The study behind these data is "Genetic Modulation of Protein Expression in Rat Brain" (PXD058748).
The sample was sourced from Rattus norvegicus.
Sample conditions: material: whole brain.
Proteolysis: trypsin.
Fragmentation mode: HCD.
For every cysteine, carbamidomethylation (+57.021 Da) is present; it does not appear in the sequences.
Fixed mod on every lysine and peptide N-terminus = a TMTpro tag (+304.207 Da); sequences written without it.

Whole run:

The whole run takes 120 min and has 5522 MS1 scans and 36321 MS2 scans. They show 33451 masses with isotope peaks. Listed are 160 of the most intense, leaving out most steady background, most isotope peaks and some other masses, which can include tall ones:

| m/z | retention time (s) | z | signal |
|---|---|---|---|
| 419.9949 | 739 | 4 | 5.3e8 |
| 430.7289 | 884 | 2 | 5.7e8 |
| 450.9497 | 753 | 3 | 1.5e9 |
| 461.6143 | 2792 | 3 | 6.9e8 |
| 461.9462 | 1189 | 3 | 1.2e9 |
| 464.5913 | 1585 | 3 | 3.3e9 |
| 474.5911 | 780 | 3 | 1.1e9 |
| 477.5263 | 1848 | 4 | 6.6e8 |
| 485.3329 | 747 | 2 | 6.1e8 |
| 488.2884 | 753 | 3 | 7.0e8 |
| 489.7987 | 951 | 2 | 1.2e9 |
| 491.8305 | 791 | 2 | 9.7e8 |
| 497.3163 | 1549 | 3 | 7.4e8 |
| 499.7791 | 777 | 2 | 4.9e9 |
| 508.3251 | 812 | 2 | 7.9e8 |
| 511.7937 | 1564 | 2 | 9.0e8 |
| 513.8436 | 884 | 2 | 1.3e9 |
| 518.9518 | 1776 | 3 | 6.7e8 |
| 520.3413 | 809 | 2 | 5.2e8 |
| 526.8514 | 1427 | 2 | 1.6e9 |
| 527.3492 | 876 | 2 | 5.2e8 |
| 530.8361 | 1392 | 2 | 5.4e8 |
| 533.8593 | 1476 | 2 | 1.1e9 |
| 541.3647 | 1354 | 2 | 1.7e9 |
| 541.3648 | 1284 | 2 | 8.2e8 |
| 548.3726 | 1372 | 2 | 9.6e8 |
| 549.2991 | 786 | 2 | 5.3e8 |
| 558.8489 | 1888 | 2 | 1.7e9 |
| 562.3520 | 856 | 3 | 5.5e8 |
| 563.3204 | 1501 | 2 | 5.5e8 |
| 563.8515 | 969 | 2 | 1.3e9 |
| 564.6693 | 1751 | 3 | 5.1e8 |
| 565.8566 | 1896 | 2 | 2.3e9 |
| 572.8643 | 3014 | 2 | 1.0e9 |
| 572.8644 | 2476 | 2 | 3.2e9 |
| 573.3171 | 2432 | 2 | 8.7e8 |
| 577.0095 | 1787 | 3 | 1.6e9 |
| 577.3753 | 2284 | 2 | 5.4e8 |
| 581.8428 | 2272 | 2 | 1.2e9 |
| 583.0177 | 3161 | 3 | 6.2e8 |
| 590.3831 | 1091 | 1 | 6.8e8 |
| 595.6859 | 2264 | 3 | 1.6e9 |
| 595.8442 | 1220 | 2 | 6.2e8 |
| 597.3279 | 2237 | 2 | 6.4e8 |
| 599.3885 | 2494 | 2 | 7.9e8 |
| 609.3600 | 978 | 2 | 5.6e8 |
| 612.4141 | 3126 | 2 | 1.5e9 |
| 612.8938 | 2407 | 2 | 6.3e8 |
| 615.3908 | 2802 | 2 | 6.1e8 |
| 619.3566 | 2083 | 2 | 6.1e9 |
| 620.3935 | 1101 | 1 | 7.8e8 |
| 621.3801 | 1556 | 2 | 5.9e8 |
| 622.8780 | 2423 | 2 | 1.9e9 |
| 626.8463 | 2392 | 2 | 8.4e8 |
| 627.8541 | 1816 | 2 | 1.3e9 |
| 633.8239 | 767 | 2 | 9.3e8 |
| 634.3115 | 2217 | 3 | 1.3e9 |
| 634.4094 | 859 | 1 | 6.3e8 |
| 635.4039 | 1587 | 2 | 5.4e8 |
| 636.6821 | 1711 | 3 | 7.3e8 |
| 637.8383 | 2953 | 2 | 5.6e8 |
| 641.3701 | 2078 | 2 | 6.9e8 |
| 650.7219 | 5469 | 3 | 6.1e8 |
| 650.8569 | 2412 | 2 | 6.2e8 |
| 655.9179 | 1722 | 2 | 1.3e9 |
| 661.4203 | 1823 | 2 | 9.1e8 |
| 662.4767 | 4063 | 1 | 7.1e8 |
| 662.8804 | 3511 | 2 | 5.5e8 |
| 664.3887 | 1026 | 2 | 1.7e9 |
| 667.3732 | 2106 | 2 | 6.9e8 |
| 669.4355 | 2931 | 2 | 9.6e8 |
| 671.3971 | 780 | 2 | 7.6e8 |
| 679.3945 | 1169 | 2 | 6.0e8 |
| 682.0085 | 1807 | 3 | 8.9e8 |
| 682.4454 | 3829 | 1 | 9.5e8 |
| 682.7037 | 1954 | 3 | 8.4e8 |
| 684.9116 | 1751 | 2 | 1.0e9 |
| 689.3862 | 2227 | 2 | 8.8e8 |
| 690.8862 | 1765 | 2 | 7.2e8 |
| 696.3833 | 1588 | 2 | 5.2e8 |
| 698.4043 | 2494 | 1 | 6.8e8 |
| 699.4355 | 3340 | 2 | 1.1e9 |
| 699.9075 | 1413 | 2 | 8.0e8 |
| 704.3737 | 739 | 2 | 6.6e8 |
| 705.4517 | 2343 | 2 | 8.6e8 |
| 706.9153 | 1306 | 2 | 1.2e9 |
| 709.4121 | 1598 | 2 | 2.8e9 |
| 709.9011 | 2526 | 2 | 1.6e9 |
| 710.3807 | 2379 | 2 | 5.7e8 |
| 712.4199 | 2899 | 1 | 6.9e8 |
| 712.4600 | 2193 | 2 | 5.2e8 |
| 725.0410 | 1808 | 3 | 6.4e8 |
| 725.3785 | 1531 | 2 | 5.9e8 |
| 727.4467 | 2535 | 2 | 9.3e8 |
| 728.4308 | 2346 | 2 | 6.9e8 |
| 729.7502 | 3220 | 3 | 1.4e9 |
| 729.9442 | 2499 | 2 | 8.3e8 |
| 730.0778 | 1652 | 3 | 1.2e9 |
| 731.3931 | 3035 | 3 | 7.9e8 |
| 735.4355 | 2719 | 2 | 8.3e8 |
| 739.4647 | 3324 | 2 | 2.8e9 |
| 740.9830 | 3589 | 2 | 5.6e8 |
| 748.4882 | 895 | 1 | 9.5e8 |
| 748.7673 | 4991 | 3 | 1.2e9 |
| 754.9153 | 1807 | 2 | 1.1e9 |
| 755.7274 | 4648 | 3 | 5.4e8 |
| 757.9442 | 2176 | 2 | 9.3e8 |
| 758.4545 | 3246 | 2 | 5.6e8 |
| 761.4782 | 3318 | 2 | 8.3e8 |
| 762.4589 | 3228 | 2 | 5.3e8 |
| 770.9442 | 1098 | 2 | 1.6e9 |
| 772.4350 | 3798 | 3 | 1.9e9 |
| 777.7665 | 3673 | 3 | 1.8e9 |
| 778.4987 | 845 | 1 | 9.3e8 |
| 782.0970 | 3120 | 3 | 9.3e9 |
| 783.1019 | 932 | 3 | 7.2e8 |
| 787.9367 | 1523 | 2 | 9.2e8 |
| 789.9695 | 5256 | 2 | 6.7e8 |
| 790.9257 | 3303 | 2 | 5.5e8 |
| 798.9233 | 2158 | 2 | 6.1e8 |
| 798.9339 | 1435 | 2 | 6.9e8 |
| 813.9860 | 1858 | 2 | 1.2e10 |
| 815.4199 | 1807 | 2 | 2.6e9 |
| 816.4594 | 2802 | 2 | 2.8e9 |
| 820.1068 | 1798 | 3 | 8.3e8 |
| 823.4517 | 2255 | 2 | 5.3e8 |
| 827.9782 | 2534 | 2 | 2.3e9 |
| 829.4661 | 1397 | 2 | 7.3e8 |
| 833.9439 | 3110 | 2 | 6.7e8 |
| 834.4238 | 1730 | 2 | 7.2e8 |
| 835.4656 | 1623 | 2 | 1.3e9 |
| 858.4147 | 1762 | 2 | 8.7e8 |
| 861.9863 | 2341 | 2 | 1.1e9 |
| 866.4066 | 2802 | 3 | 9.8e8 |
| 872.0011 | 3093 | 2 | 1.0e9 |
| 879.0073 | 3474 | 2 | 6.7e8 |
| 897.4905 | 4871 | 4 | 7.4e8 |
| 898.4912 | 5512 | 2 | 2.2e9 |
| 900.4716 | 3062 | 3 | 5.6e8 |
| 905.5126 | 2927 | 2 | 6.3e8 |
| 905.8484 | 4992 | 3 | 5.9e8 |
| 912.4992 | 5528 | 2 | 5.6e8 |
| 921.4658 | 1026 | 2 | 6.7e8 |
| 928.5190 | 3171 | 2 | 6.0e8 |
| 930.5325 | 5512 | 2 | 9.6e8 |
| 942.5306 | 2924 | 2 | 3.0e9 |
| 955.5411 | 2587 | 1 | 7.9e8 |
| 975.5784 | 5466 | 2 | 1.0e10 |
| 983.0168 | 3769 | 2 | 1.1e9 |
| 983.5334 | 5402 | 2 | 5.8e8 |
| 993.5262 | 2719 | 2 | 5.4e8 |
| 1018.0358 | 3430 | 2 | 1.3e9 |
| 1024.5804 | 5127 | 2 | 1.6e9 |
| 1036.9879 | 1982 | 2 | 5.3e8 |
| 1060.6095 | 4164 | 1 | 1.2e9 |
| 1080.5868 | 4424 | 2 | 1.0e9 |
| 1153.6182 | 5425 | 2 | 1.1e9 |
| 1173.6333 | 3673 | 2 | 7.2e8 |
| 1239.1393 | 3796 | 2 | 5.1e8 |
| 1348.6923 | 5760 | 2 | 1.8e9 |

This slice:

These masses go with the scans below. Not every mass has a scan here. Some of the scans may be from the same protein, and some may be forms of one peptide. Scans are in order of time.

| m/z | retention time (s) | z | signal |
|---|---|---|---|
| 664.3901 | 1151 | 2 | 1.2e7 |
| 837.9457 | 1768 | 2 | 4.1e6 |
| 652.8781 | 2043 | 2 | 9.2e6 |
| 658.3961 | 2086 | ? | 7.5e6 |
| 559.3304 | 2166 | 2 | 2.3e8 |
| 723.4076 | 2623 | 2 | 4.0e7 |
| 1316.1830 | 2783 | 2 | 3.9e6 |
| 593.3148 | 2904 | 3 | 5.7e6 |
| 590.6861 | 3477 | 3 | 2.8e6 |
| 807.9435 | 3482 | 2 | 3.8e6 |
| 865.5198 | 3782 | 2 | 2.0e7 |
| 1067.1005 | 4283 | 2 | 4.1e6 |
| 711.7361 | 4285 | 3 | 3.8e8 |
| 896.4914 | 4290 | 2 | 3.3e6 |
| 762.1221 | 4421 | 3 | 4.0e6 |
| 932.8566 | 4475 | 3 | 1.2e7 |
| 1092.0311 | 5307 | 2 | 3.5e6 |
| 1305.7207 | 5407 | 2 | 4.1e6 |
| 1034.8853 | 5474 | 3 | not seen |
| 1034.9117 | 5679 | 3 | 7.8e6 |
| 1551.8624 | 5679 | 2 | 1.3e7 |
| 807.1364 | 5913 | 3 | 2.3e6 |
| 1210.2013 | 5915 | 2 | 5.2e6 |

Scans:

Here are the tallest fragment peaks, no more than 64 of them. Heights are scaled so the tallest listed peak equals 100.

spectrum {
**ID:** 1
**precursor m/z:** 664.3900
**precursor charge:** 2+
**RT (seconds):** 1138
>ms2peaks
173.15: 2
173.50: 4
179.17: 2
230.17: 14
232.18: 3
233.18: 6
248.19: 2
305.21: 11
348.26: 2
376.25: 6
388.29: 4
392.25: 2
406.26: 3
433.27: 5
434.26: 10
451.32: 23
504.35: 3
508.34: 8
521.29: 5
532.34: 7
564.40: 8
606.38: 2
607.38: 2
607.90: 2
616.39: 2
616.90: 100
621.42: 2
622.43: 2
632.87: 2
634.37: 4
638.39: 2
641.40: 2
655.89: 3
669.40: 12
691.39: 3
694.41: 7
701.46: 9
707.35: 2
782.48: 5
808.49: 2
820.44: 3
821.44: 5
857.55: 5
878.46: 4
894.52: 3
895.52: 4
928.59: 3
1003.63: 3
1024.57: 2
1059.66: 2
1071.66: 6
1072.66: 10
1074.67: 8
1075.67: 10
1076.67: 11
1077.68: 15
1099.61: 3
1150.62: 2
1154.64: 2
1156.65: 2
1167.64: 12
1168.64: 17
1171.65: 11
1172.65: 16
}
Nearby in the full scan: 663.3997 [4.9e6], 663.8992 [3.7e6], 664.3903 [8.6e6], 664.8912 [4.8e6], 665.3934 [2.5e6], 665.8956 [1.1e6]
Match: ESIGEGK [secure, 99%]
From: Myelin-oligodendrocyte glycoprotein (Mog, Q63345)
Assignments:
tag ion: 305.21
a_1: 406.26
b_1: 434.26
y_1: 451.32
y_2: 508.34
b_2: 521.29
a_3: 606.38
b_3: 634.37
b_4: 691.39
y_4: 694.41
b_5: 820.44
y_6: 894.52

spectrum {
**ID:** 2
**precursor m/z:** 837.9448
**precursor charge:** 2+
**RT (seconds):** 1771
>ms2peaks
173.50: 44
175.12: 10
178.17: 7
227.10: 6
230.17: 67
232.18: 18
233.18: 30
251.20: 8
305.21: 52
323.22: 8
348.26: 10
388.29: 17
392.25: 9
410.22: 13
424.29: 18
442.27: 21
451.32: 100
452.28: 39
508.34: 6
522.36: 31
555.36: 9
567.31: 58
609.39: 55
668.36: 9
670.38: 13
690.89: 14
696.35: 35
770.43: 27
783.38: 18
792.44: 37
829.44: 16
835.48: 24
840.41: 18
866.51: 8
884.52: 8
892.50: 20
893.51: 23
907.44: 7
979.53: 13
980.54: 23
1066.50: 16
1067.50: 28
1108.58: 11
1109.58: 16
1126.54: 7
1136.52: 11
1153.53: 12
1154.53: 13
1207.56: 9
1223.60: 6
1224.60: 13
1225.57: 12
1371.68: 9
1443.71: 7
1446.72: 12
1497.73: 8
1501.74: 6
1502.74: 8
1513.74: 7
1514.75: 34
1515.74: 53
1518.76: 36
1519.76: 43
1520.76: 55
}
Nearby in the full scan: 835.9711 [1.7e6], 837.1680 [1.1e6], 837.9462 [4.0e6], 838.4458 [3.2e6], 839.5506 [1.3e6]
Match: FDESGPESAK [secure, 99%]
From: Myotubularin related protein 10 (Mtmr10, G3V810)
Assignments:
tag ion: 305.21
a_1: 424.29
y_1: 451.32
b_1: 452.28
y_2: 522.36
b_2: 567.31
y_3: 609.39
a_3: 668.36
b_3: 696.35
b_4: 783.38
y_5: 835.48
b_5: 840.41
y_6: 892.50
y_7: 979.53
b_7: 1066.50
y_8: 1108.58
y_8 13C: 1109.58
b_8: 1153.53
b_8 13C: 1154.53
y_9: 1223.60

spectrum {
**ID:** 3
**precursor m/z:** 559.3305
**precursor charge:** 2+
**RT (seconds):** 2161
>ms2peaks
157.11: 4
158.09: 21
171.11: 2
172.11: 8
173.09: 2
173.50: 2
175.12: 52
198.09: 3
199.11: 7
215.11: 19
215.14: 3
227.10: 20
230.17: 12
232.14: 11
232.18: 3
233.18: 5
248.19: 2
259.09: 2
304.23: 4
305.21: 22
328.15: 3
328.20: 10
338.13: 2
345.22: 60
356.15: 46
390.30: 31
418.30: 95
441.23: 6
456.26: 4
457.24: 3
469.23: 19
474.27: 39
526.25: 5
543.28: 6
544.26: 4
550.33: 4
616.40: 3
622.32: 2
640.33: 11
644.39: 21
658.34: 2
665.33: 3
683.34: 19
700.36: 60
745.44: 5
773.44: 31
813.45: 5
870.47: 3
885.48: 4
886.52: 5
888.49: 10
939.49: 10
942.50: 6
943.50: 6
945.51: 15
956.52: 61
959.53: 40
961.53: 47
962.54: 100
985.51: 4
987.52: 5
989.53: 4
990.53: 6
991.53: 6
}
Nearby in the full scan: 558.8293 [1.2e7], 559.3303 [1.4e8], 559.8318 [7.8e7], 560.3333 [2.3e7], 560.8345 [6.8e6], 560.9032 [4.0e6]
Match: LPEELGR [favoured, 80%]; alternatively IPEELGR [outside chance, 10%]; alternatively LPEEIGR [outside chance, 10%]
From: Spectrin beta chain (Sptbn1, A6JQC5)
Assignments (top candidate):
y_1-H2O: 157.11
y_1-NH3: 158.09
internal LG: 171.11
y_1: 175.12
internal PE-CO: 199.11
y_2-NH3: 215.11
internal PE: 227.10
y_2: 232.14
internal EE: 259.09
tag ion: 305.21
y_3-NH3: 328.20
internal PEE-H2O: 338.13
y_3: 345.22
internal PEE: 356.15
a_1: 390.30
b_1: 418.30
y_4-H2O: 456.26
y_4-NH3: 457.24
internal PEEL: 469.23
y_4: 474.27
internal PEELG: 526.25
parent-H2O 2+: 550.33
a_3: 616.40
b_3: 644.39
y_6-NH3: 683.34
y_6: 700.36
a_4: 745.44
b_4: 773.44
b_5: 886.52

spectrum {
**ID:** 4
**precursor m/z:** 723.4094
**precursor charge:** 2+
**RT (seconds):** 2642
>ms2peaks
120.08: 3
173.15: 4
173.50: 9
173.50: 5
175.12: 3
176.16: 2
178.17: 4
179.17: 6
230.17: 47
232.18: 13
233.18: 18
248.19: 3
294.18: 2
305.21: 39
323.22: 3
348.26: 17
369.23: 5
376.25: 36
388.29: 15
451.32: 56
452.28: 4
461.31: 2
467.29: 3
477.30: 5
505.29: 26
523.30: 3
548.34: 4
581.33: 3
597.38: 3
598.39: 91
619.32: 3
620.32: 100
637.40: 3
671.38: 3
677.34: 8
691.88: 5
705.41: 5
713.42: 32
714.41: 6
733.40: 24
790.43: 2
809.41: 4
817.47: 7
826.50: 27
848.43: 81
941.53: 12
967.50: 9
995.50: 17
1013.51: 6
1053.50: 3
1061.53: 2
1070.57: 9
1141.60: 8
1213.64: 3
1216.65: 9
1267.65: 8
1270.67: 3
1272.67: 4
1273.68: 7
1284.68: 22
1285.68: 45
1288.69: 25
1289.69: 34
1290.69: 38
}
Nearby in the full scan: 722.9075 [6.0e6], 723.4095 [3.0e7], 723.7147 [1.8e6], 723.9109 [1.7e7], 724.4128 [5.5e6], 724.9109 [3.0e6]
Match: AEDIDFK [secure, 99%]
From: GPI inositol-deacylase (Pgap1, Q765A7)
Assignments:
imm. F: 120.08
tag ion: 305.21
a_1: 348.26
b_1: 376.25
y_1: 451.32
a_2: 477.30
b_2: 505.29
y_2: 598.39
b_3: 620.32
a_4: 705.41
y_3: 713.42
parent-H2O 2+: 714.41
b_4: 733.40
y_4: 826.50
b_5: 848.43
y_5: 941.53
a_6: 967.50
b_6: 995.50
y_6: 1070.57

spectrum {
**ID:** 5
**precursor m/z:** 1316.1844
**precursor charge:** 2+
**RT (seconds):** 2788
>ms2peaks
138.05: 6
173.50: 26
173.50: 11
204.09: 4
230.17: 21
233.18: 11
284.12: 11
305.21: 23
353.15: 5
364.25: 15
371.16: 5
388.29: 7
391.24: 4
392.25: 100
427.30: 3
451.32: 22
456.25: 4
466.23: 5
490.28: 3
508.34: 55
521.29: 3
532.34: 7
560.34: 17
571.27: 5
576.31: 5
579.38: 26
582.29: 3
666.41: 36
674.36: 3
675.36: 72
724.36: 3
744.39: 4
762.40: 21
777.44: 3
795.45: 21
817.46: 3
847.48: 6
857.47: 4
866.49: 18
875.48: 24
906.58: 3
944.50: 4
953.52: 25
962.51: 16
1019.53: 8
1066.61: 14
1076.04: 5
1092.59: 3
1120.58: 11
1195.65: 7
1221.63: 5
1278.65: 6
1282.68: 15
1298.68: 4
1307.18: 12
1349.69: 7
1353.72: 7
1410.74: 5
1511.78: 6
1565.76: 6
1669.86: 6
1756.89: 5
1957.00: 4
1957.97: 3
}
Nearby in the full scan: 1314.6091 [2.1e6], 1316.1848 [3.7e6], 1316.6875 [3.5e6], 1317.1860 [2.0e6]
Match: SPADSLSGTTGASELSAESAGK [secure, 99%]
From: Interferon regulatory factor 2 binding protein 2 (Irf2bp2, A0A8I5ZR43)
Assignments:
internal PAD: 284.12
tag ion: 305.21
a_1: 364.25
internal PADS: 371.16
b_1: 392.25
y_1: 451.32
y_2: 508.34
a_3: 532.34
b_3: 560.34
internal PADSLS: 571.27
y_3: 579.38
y_4: 666.41
b_4: 675.36
b_5-H2O: 744.39
b_5: 762.40
y_5-H2O: 777.44
y_5: 795.45
a_6: 847.48
b_6-H2O: 857.47
y_6: 866.49
b_6: 875.48
b_7-H2O: 944.50
y_7: 953.52
b_7: 962.51
b_8: 1019.53
y_8: 1066.61
a_9: 1092.59
b_9: 1120.58
y_9: 1195.65
b_10: 1221.63
b_11: 1278.65
y_10: 1282.68
parent-H2O 2+: 1307.18
b_12: 1349.69
y_11: 1353.72
y_12: 1410.74
y_13: 1511.78
b_14: 1565.76
y_15: 1669.86
y_16: 1756.89
y_18: 1957.00

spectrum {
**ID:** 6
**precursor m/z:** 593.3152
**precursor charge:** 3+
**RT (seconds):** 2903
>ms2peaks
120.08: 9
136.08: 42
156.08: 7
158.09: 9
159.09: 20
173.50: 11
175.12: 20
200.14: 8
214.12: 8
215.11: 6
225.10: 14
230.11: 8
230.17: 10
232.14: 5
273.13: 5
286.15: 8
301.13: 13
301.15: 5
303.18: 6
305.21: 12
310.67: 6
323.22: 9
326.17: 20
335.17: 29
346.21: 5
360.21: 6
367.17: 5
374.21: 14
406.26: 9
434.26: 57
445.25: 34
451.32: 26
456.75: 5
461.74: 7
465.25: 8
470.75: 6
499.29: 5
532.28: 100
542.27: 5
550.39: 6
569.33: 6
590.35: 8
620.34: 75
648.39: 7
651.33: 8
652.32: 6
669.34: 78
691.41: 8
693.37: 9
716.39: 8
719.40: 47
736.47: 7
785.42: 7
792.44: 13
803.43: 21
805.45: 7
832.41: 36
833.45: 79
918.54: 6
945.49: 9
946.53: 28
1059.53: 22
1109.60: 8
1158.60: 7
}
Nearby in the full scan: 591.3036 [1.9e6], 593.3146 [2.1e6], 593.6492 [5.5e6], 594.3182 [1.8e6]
Match: EWVNLYHSAAAGR [secure, 99%]
From: CCR4-NOT transcription complex, subunit 1 (Cnot1, G3V7M0)
Assignments:
imm. Y: 136.08
y_1-NH3: 158.09
imm. W: 159.09
y_1: 175.12
internal VN: 214.12
y_2-NH3: 215.11
internal HS: 225.10
internal SAA: 230.11
y_2: 232.14
internal YH-CO: 273.13
y_3-NH3: 286.15
internal YH: 301.13
internal SAAA: 301.15
y_3: 303.18
tag ion: 305.21
y_7-H2O 2+: 326.17
y_7 2+: 335.17
internal HSAA: 367.17
y_4: 374.21
a_1: 406.26
b_1: 434.26
y_5: 445.25
y_6: 532.28
b_2: 620.34
y_7-H2O: 651.33
y_7-NH3: 652.32
y_7: 669.34
a_3: 691.41
b_3: 719.40
a_4: 805.45
y_8: 832.41
b_4: 833.45
a_5: 918.54
y_9: 945.49
b_5: 946.53
y_10: 1059.53
b_6: 1109.60
y_11: 1158.60

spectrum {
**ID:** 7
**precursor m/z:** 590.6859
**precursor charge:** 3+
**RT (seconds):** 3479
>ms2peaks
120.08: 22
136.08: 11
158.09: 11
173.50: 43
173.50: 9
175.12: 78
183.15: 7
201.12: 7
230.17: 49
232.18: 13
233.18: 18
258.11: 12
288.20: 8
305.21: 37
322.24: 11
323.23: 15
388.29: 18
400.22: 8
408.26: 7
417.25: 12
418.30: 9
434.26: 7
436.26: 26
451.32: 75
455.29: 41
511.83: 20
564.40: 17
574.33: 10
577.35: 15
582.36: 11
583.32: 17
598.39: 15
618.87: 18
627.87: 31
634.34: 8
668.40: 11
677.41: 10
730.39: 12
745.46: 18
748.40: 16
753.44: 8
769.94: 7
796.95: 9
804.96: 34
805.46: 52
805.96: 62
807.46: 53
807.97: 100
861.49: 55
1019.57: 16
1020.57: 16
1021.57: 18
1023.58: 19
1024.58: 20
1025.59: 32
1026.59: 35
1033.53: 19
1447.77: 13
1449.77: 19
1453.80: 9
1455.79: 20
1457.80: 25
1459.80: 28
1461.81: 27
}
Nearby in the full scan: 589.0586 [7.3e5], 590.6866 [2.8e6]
Match: KGDIMTVLER [secure, 99%]
From: Breast cancer anti-estrogen resistance protein 1 (Bcar1, Q63767)
Assignments:
y_1-NH3: 158.09
y_1: 175.12
tag ion: 305.21
y_3-NH3: 400.22
y_3: 417.25
b_3 2+: 455.29
b_4 2+: 511.83
b_5 2+: 577.35
b_6-H2O 2+: 618.87
b_6 2+: 627.87
b_7-H2O 2+: 668.40
b_7 2+: 677.41
y_6-H2O: 730.39
y_6: 748.40
y_7: 861.49
y_9: 1033.53

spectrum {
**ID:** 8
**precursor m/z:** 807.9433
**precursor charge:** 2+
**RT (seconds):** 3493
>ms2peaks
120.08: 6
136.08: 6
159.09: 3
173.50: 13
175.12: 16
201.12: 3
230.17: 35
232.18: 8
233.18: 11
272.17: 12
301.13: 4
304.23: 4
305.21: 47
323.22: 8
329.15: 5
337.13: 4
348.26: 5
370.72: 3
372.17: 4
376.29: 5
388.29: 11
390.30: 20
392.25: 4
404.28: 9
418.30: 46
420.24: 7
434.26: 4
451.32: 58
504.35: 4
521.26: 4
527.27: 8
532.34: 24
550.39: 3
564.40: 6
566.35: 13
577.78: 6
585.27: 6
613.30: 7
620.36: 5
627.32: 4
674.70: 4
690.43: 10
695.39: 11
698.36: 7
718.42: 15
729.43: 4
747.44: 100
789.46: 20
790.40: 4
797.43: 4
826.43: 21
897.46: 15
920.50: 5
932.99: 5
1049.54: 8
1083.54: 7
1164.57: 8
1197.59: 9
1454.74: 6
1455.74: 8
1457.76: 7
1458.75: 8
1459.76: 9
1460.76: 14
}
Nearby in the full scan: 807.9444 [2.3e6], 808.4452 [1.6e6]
Match: INWAMEDK [secure, 99%]
From: N-terminal amino-acid N(alpha)-acetyltransferase NatA (Txnl4a, A0ABK0LCJ6)
Assignments:
imm. W: 159.09
tag ion: 305.21
internal NWA: 372.17
a_1: 390.30
b_1: 418.30
y_1: 451.32
a_2: 504.35
b_2: 532.34
y_2: 566.35
a_3: 690.43
y_3: 695.39
b_3: 718.42
b_4: 789.46
y_4: 826.43
y_5: 897.46
b_5: 920.50
b_6: 1049.54
y_6: 1083.54
b_7: 1164.57
y_7: 1197.59

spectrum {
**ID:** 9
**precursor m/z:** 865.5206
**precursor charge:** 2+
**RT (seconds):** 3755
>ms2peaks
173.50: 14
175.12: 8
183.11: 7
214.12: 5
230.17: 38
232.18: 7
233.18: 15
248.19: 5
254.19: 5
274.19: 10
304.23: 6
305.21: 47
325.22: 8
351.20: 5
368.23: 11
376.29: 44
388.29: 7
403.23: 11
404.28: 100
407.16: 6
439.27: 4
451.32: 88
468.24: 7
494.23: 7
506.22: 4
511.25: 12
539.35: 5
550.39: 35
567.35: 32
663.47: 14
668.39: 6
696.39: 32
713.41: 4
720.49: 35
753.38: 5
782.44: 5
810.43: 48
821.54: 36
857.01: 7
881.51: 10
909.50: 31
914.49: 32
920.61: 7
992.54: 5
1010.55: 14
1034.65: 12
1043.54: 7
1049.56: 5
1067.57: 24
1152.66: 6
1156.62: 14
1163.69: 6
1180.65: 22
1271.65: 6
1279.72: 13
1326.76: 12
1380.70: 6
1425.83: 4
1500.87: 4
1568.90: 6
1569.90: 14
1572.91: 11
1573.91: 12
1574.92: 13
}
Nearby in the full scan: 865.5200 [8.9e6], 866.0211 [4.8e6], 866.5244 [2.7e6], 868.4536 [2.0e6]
Match: VYENVTGLVK [secure, 99%]
From: Focal adhesion kinase 1 (Ptk2, O35346)
Assignments:
internal NV: 214.12
tag ion: 305.21
a_1: 376.29
b_1: 404.28
internal YEN: 407.16
y_1: 451.32
internal YENV: 506.22
a_2: 539.35
y_2: 550.39
b_2: 567.35
y_3: 663.47
a_3: 668.39
b_3: 696.39
y_4: 720.49
a_4: 782.44
b_4: 810.43
y_5: 821.54
parent-NH3 2+: 857.01
a_5: 881.51
b_5: 909.50
y_6: 920.61
b_6-H2O: 992.54
b_6: 1010.55
y_7: 1034.65
b_7-H2O: 1049.56
b_7: 1067.57
a_8: 1152.66
y_8: 1163.69
b_8: 1180.65
b_9: 1279.72
y_9: 1326.76

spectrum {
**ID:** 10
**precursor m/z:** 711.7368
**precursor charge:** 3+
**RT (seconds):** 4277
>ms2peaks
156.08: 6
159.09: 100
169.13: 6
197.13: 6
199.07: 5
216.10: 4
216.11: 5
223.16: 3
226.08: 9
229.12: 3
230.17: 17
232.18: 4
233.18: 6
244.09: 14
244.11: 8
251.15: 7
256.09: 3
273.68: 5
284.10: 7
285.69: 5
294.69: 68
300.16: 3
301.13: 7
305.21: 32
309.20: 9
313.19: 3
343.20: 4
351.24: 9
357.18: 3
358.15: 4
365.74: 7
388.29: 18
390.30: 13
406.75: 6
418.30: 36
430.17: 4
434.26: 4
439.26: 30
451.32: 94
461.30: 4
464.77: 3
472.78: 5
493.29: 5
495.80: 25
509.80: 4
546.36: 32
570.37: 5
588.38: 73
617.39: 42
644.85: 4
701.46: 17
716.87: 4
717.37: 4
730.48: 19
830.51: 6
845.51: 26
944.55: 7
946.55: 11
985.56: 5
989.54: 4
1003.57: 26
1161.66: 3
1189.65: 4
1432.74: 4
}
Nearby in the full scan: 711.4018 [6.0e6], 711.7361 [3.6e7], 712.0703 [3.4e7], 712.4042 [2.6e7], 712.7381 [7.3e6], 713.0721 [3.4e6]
Match: LQALDTGWNELHK [secure, 99%]
From: Spectrin beta chain (Sptbn1, A6JQC5)
Assignments:
imm. W: 159.09
internal NE-CO: 216.10
internal GW-CO: 216.11
internal LH-CO: 223.16
internal NE-H2O: 226.08
internal LD: 229.12
internal NE: 244.09
internal GW: 244.11
internal LH: 251.15
y_2 2+: 294.69
internal ALD: 300.16
internal WN: 301.13
tag ion: 305.21
internal QAL: 313.19
y_3 2+: 351.24
internal NEL: 357.18
internal GWN: 358.15
a_1: 390.30
y_4-H2O 2+: 406.75
b_1: 418.30
internal WNE: 430.17
y_1: 451.32
y_5 2+: 472.78
b_2: 546.36
y_2-H2O: 570.37
y_2: 588.38
b_3: 617.39
y_8 2+: 644.85
y_3: 701.46
b_4: 730.48
y_4: 830.51
b_5: 845.51
y_5: 944.55
b_6: 946.55
b_7-H2O: 985.56
b_7: 1003.57
a_8: 1161.66
b_8: 1189.65
b_10: 1432.74

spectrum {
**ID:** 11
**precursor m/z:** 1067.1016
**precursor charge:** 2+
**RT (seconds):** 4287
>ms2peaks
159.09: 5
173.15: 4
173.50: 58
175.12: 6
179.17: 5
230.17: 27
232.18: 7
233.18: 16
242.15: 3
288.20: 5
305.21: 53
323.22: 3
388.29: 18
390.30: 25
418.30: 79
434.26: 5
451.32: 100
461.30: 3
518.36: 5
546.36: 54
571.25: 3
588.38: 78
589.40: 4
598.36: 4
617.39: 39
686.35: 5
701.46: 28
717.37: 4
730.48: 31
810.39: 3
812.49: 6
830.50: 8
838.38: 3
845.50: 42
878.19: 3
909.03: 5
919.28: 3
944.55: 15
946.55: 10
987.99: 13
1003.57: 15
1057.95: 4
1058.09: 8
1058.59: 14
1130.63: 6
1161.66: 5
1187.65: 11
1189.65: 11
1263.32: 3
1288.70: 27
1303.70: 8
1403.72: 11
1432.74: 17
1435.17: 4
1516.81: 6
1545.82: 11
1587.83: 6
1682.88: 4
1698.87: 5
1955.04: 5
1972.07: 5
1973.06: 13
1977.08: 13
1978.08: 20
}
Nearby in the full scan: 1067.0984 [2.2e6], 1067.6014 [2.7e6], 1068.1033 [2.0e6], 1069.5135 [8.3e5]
Same neutral mass as scan 10, at another charge and at about the same time. The peaks in common include that scan's b_7, b_8, b_10, y_1, y_2, y_3, y_4 and y_5.
Match: LQALDTGWNELHK [secure, 99%]
From: Spectrin beta chain (Sptbn1, A6JQC5)
Assignments:
imm. W: 159.09
tag ion: 305.21
a_1: 390.30
b_1: 418.30
y_1: 451.32
a_2: 518.36
b_2: 546.36
y_2: 588.38
a_3: 589.40
b_3: 617.39
y_3: 701.46
b_4: 730.48
y_4-H2O: 812.49
y_4: 830.50
b_5: 845.50
y_5: 944.55
b_6: 946.55
b_7: 1003.57
parent-H2O 2+: 1058.09
parent-NH3 2+: 1058.59
y_6: 1130.63
a_8: 1161.66
y_7: 1187.65
b_8: 1189.65
y_8: 1288.70
b_9: 1303.70
y_9: 1403.72
b_10: 1432.74
y_10: 1516.81
b_11: 1545.82
y_11: 1587.83
b_12: 1682.88
y_12-NH3: 1698.87

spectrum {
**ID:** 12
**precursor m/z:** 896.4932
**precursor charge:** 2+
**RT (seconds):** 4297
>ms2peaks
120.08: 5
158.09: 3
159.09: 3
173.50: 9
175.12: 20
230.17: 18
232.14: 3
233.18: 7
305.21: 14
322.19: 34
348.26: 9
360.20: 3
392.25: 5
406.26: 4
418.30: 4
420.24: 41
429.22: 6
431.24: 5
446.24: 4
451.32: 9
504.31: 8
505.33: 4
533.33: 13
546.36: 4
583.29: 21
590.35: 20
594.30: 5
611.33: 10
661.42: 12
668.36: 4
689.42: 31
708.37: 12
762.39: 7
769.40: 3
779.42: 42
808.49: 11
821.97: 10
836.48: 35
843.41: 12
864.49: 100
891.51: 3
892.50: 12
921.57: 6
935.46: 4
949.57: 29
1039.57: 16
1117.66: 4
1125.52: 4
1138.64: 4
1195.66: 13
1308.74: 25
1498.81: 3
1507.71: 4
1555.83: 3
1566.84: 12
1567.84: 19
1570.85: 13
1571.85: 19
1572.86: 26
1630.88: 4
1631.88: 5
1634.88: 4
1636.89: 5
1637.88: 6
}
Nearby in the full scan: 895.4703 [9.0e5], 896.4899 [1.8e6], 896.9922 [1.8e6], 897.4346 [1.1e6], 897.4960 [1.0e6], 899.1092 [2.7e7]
Match: DLGVFIPAPM[+15.9949]AQGR [secure, 99%]
From: Eukaryotic translation initiation factor 4 gamma 2 (Eif4g2, A0ABZ3NNC4)
Assignments:
imm. F: 120.08
y_1-NH3: 158.09
y_1: 175.12
y_2: 232.14
tag ion: 305.21
y_3: 360.20
a_1: 392.25
b_1: 420.24
y_4: 431.24
a_2: 505.33
b_2: 533.33
b_3: 590.35
y_6-CH4SO: 611.33
a_4: 661.42
b_4: 689.42
y_8-CH4SO: 779.42
a_5: 808.49
b_5: 836.48
y_8: 843.41
parent-CH4SO 2+: 864.49
y_9-CH4SO: 892.50
a_6: 921.57
b_6: 949.57
y_10-CH4SO: 1039.57
b_8: 1117.66
y_11-CH4SO: 1138.64
y_12-CH4SO: 1195.66
y_13-CH4SO: 1308.74

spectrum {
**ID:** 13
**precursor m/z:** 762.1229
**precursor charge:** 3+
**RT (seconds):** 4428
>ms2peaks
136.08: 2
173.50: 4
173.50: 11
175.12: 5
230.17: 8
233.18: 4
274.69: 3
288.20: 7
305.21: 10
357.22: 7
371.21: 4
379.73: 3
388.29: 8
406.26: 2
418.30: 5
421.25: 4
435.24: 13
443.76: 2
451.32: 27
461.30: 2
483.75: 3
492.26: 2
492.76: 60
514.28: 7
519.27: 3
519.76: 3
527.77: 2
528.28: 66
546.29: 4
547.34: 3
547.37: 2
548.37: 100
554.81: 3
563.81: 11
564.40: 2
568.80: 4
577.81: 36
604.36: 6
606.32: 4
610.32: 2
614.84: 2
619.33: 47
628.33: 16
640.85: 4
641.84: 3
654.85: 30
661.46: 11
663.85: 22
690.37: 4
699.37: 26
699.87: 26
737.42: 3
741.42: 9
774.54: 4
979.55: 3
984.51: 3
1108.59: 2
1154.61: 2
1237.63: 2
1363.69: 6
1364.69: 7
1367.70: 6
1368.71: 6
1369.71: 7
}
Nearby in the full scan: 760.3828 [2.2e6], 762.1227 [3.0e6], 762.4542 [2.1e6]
Match: IEGHQDAVTAALLIPK [secure, 99%]
From: WD repeat and FYVE domain-containing protein 1 (Wdfy1, A0A0G2K3L8)
Assignments:
y_2 2+: 274.69
tag ion: 305.21
internal TAAL: 357.22
b_4 2+: 371.21
b_1: 418.30
b_5 2+: 435.24
y_1: 451.32
b_6-H2O 2+: 483.75
b_6 2+: 492.76
b_7-H2O 2+: 519.27
b_7-NH3 2+: 519.76
b_7 2+: 528.28
b_2: 547.34
y_2: 548.37
b_8-H2O 2+: 568.80
b_8 2+: 577.81
b_3: 604.36
b_9-H2O 2+: 619.33
b_9 2+: 628.33
b_10-H2O 2+: 654.85
y_3: 661.46
b_10 2+: 663.85
b_11-H2O 2+: 690.37
b_11 2+: 699.37
b_11 2+ 13C: 699.87
b_4: 741.42
y_4: 774.54
b_6: 984.51
b_8: 1154.61
Probably co-isolated: TLSMIEEEIR (2+), giving y_1 175.12, y_2 288.20, y_4 546.29, b_4 737.42, b_6 979.55, b_7 1108.59, b_8 1237.63

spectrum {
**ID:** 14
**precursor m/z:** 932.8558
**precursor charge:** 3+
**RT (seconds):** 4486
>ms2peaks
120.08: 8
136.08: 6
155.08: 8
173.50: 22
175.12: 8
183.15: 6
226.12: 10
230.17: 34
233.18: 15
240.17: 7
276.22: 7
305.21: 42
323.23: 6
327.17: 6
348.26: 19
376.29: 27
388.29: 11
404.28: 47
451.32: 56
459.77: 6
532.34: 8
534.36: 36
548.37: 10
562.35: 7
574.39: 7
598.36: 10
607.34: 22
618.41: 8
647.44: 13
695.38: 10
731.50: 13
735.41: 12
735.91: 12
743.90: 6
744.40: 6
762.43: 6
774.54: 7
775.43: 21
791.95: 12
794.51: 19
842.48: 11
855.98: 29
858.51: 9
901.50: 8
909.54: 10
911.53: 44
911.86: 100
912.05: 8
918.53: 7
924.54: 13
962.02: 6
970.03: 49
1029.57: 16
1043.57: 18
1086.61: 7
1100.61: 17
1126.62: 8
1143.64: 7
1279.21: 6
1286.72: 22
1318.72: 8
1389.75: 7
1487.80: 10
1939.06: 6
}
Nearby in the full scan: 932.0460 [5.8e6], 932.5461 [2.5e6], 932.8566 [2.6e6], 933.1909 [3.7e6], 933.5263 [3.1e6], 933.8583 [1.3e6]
Match: VQTERPQPQTLQLDFLM[+15.9949]K [secure, 99%]
From: Dynactin subunit 6 (Dctn6, A0A8I5Y4I3)
Assignments:
imm. F: 120.08
tag ion: 305.21
internal PQT: 327.17
a_1: 376.29
b_1: 404.28
y_1: 451.32
b_5 2+: 459.77
b_2: 532.34
y_2-CH4SO: 534.36
y_2: 598.36
y_3-CH4SO: 647.44
b_10 2+: 735.41
b_10 2+ 13C: 735.91
b_4: 762.43
b_11 2+: 791.95
y_4-CH4SO: 794.51
b_12 2+: 855.98
y_4: 858.51
b_5-NH3: 901.50
y_5-CH4SO: 909.54
parent-CH4SO 3+: 911.53
parent-CH4SO 3+ 13C: 911.86
b_5: 918.53
b_14 2+: 970.03
b_15 2+: 1043.57
y_6: 1086.61
b_7-NH3: 1126.62
b_7: 1143.64
b_14: 1939.06

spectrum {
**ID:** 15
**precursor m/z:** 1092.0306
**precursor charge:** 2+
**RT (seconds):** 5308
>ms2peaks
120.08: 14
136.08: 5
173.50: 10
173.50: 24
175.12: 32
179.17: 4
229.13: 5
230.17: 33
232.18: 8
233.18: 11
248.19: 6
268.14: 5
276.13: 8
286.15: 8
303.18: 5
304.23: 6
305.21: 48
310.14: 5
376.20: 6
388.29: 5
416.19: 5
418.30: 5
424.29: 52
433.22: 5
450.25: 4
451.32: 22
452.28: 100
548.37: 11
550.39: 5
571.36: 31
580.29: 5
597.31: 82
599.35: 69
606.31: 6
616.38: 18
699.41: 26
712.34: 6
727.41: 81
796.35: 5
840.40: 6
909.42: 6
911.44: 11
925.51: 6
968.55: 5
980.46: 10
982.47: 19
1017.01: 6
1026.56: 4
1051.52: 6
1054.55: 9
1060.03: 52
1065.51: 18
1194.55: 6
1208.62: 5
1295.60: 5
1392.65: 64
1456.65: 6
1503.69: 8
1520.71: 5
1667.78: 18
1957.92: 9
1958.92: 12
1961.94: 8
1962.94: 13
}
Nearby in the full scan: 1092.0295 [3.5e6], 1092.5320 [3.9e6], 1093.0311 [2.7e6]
Match: FFQPTEM[+15.9949]AAQDFFQR [secure, 98%]
From: AP-2 complex subunit alpha (Ap2a1, A0A8I6A4J2)
Assignments:
imm. F: 120.08
y_1: 175.12
internal FQ: 276.13
y_2-NH3: 286.15
y_2: 303.18
tag ion: 305.21
a_1: 424.29
y_3-NH3: 433.22
y_3: 450.25
b_1: 452.28
a_2: 571.36
y_4-NH3: 580.29
y_4: 597.31
b_2: 599.35
a_3: 699.41
y_5: 712.34
b_3: 727.41
y_6: 840.40
y_7: 911.44
b_5: 925.51
y_8: 982.47
a_6: 1026.56
b_6: 1054.55
parent-CH4SO 2+: 1060.03
y_9-CH4SO: 1065.51
y_10-CH4SO: 1194.55
b_8-CH4SO: 1208.62
y_11-CH4SO: 1295.60
y_12-CH4SO: 1392.65
y_12: 1456.65
y_13-CH4SO: 1520.71
y_14-CH4SO: 1667.78

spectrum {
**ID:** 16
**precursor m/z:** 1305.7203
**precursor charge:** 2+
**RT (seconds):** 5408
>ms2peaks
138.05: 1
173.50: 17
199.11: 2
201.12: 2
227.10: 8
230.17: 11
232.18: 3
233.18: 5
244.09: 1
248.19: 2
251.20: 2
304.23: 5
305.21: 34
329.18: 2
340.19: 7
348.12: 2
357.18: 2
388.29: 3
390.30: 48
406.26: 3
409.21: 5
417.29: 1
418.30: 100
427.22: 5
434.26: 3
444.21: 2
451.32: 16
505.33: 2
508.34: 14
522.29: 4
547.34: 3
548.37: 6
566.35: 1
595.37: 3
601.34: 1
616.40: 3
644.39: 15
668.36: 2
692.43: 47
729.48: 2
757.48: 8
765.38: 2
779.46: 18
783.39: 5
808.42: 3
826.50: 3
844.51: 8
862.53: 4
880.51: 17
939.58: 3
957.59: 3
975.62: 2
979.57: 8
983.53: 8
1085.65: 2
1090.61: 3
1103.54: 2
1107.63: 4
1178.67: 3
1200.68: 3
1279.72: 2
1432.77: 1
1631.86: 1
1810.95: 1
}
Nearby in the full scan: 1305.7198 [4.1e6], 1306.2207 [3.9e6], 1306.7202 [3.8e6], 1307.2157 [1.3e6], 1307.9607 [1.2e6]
Match: IPEISIQDMTAQVTSPSGK [secure, 99%]
From: Filamin A (Flna, A0A8I5ZV49)
Assignments:
internal PE-CO: 199.11
internal IS: 201.12
internal PE: 227.10
internal QD: 244.09
tag ion: 305.21
internal SIQ: 329.18
internal PEI: 340.19
internal DMT: 348.12
internal IQD: 357.18
a_1: 390.30
b_1: 418.30
internal PEIS: 427.22
internal SIQD: 444.21
y_1: 451.32
y_2: 508.34
y_3: 595.37
a_3: 616.40
b_3: 644.39
internal PEISIQ: 668.36
y_4: 692.43
a_4: 729.48
b_4: 757.48
y_5: 779.46
b_5-H2O: 826.50
b_5: 844.51
y_6: 880.51
b_6-H2O: 939.58
b_6: 957.59
y_7: 979.57
b_7: 1085.65
y_8-NH3: 1090.61
y_8: 1107.63
y_9: 1178.67
b_8: 1200.68
y_10: 1279.72
b_10: 1432.77
b_12: 1631.86

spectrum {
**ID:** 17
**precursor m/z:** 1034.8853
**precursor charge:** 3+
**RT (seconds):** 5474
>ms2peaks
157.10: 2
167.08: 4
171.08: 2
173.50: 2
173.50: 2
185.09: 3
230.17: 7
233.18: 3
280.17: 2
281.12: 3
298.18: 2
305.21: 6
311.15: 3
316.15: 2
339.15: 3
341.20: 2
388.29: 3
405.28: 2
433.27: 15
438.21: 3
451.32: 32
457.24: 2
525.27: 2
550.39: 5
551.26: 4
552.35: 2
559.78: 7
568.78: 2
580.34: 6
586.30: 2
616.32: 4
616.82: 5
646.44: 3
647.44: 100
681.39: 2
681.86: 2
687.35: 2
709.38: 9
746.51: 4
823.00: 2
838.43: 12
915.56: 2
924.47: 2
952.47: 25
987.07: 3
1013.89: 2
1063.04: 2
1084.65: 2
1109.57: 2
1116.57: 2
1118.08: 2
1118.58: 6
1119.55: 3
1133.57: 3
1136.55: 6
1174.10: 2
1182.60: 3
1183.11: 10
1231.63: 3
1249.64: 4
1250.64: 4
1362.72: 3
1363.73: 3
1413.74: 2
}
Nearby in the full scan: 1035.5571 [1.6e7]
Match: QFEENPSIISDLTGTSM[+15.9949]WVPVK [secure, 99%]
From: GPI inositol-deacylase (Pgap1, Q765A7)
Assignments:
internal PS-CO: 157.10
internal PS-H2O: 167.08
internal PS: 185.09
internal PSI-H2O: 280.17
internal PSI: 298.18
tag ion: 305.21
internal ISD: 316.15
a_1: 405.28
b_1: 433.27
y_1: 451.32
y_2: 550.39
a_2: 552.35
b_2: 580.34
y_3: 647.44
a_3: 681.39
b_3: 709.38
y_4: 746.51
b_4: 838.43
y_5-NH3: 915.56
a_5: 924.47
b_5: 952.47
b_7: 1136.55
b_8-H2O: 1231.63
b_8: 1249.64
b_8 13C: 1250.64
b_9: 1362.72
b_9 13C: 1363.73

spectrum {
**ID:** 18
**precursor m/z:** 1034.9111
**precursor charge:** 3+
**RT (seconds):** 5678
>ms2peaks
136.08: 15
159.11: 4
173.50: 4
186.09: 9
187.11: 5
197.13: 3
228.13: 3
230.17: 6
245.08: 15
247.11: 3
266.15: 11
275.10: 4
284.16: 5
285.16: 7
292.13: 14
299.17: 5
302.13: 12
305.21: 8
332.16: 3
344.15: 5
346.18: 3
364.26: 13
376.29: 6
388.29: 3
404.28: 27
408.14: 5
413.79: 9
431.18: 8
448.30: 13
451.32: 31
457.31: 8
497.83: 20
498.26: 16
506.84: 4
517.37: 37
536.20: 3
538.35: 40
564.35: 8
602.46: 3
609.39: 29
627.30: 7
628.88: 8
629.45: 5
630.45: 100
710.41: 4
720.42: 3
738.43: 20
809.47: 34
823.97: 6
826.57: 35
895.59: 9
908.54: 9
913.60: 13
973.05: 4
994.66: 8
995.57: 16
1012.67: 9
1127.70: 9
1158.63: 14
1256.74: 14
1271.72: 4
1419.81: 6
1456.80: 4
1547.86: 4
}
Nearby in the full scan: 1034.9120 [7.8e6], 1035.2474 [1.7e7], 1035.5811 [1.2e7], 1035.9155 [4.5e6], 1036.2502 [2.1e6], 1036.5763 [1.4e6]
Match: VILPVSVDEYQVGQLYSVAEASK [secure, 99%]
From: Phosphatidylinositol transfer protein alpha isoform (Pitpna, P16446)
Assignments:
imm. Y: 136.08
internal VS-CO: 159.11
internal GQ: 186.09
internal VS: 187.11
internal PV: 197.13
internal QV: 228.13
internal DE: 245.08
internal PVS-H2O: 266.15
internal PVS: 284.16
internal QVG: 285.16
internal YQ: 292.13
internal GQL: 299.17
internal SVD: 302.13
tag ion: 305.21
internal VDE: 344.15
a_1: 376.29
b_1: 404.28
internal DEY: 408.14
internal SVDE: 431.18
y_1: 451.32
internal PVSVD: 498.26
b_2: 517.37
internal DEYQ: 536.20
y_2: 538.35
a_3: 602.46
y_3: 609.39
internal PVSVDE: 627.30
b_3: 630.45
y_4-H2O: 720.42
y_4: 738.43
y_5: 809.47
b_5: 826.57
b_6-H2O: 895.59
y_6: 908.54
b_6: 913.60
b_7-H2O: 994.66
y_7: 995.57
b_7: 1012.67
b_8: 1127.70
y_8: 1158.63
b_9: 1256.74
y_9: 1271.72
b_10: 1419.81
y_11: 1456.80
b_11: 1547.86

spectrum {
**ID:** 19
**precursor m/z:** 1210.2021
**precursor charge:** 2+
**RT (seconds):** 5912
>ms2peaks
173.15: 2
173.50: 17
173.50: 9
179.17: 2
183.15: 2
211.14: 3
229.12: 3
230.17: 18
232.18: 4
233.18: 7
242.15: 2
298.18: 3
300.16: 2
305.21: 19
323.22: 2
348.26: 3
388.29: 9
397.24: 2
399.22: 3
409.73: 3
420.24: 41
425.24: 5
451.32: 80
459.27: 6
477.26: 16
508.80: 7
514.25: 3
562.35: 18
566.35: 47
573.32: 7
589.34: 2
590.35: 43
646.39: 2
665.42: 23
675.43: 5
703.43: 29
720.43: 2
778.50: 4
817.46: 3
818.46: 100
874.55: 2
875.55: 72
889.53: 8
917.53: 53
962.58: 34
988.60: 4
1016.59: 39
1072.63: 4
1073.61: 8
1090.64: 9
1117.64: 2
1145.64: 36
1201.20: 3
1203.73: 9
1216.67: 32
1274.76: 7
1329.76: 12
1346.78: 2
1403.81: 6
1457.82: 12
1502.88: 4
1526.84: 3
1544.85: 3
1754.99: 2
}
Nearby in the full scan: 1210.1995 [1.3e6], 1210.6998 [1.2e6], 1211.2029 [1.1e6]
Match: DGLLDVVEALQSPLVDK [secure, 99%]
From: Acyl-coenzyme A thioesterase 2, mitochondrial (Acot2, O55171)
Assignments:
internal PL-CO: 183.15
internal PL: 211.14
internal LD: 229.12
internal LQ: 242.15
internal SPL: 298.18
internal VEA: 300.16
tag ion: 305.21
internal SPLV: 397.24
internal GLLD: 399.22
b_1: 420.24
internal PLVD: 425.24
y_1: 451.32
b_2: 477.26
a_3: 562.35
y_2: 566.35
b_3: 590.35
y_3: 665.42
a_4: 675.43
b_4: 703.43
y_4: 778.50
b_5: 818.46
y_5: 875.55
a_6: 889.53
b_6: 917.53
y_6: 962.58
a_7: 988.60
b_7: 1016.59
y_7-H2O: 1072.63
y_7-NH3: 1073.61
y_7: 1090.64
a_8: 1117.64
b_8: 1145.64
parent-H2O 2+: 1201.20
y_8: 1203.73
b_9: 1216.67
y_9: 1274.76
b_10: 1329.76
y_10: 1403.81
b_11: 1457.82
y_11: 1502.88
b_12-H2O: 1526.84
b_12: 1544.85
b_14: 1754.99

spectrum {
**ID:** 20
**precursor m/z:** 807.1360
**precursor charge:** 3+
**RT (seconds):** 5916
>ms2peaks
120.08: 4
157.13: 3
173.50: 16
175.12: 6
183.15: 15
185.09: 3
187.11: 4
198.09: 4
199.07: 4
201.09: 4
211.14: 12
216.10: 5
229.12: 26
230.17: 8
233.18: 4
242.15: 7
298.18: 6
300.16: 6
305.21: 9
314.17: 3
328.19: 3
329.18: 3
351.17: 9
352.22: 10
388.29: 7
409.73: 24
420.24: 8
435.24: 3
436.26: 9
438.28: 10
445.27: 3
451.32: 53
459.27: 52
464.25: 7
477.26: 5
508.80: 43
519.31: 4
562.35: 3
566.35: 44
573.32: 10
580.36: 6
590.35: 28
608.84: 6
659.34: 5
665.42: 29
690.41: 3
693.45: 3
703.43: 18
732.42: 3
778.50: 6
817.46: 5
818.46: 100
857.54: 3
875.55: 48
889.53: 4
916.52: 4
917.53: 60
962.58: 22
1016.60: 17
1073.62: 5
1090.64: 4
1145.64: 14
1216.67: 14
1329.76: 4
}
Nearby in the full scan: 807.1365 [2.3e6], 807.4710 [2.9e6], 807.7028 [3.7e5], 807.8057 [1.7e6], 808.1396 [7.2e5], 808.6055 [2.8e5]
Same neutral mass as scan 19, in a different charge state and at about the same time. Recurring here: scan 19's b_10, y_1, y_2, y_3, y_4, y_5, y_6 and y_7.
Match: DGLLDVVEALQSPLVDK [secure, 99%]
From: Acyl-coenzyme A thioesterase 2, mitochondrial (Acot2, O55171)
Assignments:
internal PL-CO: 183.15
internal SP: 185.09
internal QS-H2O: 198.09
internal EA: 201.09
internal PL: 211.14
internal QS: 216.10
internal LD: 229.12
internal LQ: 242.15
internal SPL: 298.18
internal VEA: 300.16
tag ion: 305.21
internal DVV: 314.17
internal LDV: 328.19
internal LQS: 329.18
b_1: 420.24
y_5 2+: 438.28
y_1: 451.32
b_2: 477.26
a_3: 562.35
y_2: 566.35
b_3: 590.35
y_3: 665.42
b_4: 703.43
y_4: 778.50
b_5: 818.46
y_5-H2O: 857.54
y_5: 875.55
a_6: 889.53
b_6: 917.53
y_6: 962.58
b_7: 1016.60
y_7-NH3: 1073.62
y_7: 1090.64
b_8: 1145.64
b_9: 1216.67
b_10: 1329.76

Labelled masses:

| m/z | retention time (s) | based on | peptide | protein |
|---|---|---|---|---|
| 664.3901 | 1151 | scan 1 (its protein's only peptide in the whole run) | ESIGEGK | Mog (rests on one peptide) |
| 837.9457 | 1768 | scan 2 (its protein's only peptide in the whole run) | FDESGPESAK | Mtmr10 (rests on one peptide) |
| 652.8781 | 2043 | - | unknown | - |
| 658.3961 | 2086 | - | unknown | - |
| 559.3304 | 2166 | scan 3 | LPEELGR (I or L uncertain) | Sptbn1 |
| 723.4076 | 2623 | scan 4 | AEDIDFK | Pgap1 |
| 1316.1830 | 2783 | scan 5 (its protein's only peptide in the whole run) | SPADSLSGTTGASELSAESAGK | Irf2bp2 (rests on one peptide) |
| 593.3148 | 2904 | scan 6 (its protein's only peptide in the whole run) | EWVNLYHSAAAGR | Cnot1 (rests on one peptide) |
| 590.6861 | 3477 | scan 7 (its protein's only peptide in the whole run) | KGDIMTVLER | Bcar1 (rests on one peptide) |
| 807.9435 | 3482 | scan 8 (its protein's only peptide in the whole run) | INWAMEDK | Txnl4a (rests on one peptide) |
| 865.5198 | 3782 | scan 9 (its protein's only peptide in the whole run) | VYENVTGLVK | Ptk2 (rests on one peptide) |
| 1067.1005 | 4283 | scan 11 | LQALDTGWNELHK | Sptbn1 |
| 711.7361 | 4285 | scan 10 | LQALDTGWNELHK | Sptbn1 |
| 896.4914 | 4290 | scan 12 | DLGVFIPAPM[+15.9949]AQGR | Eif4g2 |
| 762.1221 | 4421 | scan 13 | IEGHQDAVTAALLIPK | Wdfy1 |
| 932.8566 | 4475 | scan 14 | VQTERPQPQTLQLDFLM[+15.9949]K | Dctn6 |
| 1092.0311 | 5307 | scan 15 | FFQPTEM[+15.9949]AAQDFFQR | Ap2a1 |
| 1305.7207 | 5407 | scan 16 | IPEISIQDMTAQVTSPSGK | Flna |
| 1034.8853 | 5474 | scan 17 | QFEENPSIISDLTGTSM[+15.9949]WVPVK | Pgap1 |
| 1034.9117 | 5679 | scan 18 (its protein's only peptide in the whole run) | VILPVSVDEYQVGQLYSVAEASK | Pitpna (rests on one peptide) |
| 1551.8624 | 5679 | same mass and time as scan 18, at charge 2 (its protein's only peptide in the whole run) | VILPVSVDEYQVGQLYSVAEASK | Pitpna (rests on one peptide) |
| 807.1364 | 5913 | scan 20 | DGLLDVVEALQSPLVDK | Acot2 |
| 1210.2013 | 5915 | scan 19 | DGLLDVVEALQSPLVDK | Acot2 |

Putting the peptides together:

- Scans 3, 10 and 11: 2 peptides of Spectrin beta chain (Sptbn1, A6JQC5). These scans cover residues 1144-1156 and 1828-1834 of its 2363 residues.
- Scans 4 and 17: 2 peptides of GPI inositol-deacylase (Pgap1, Q765A7). These scans cover residues 112-118 and 332-353 of its 922 residues.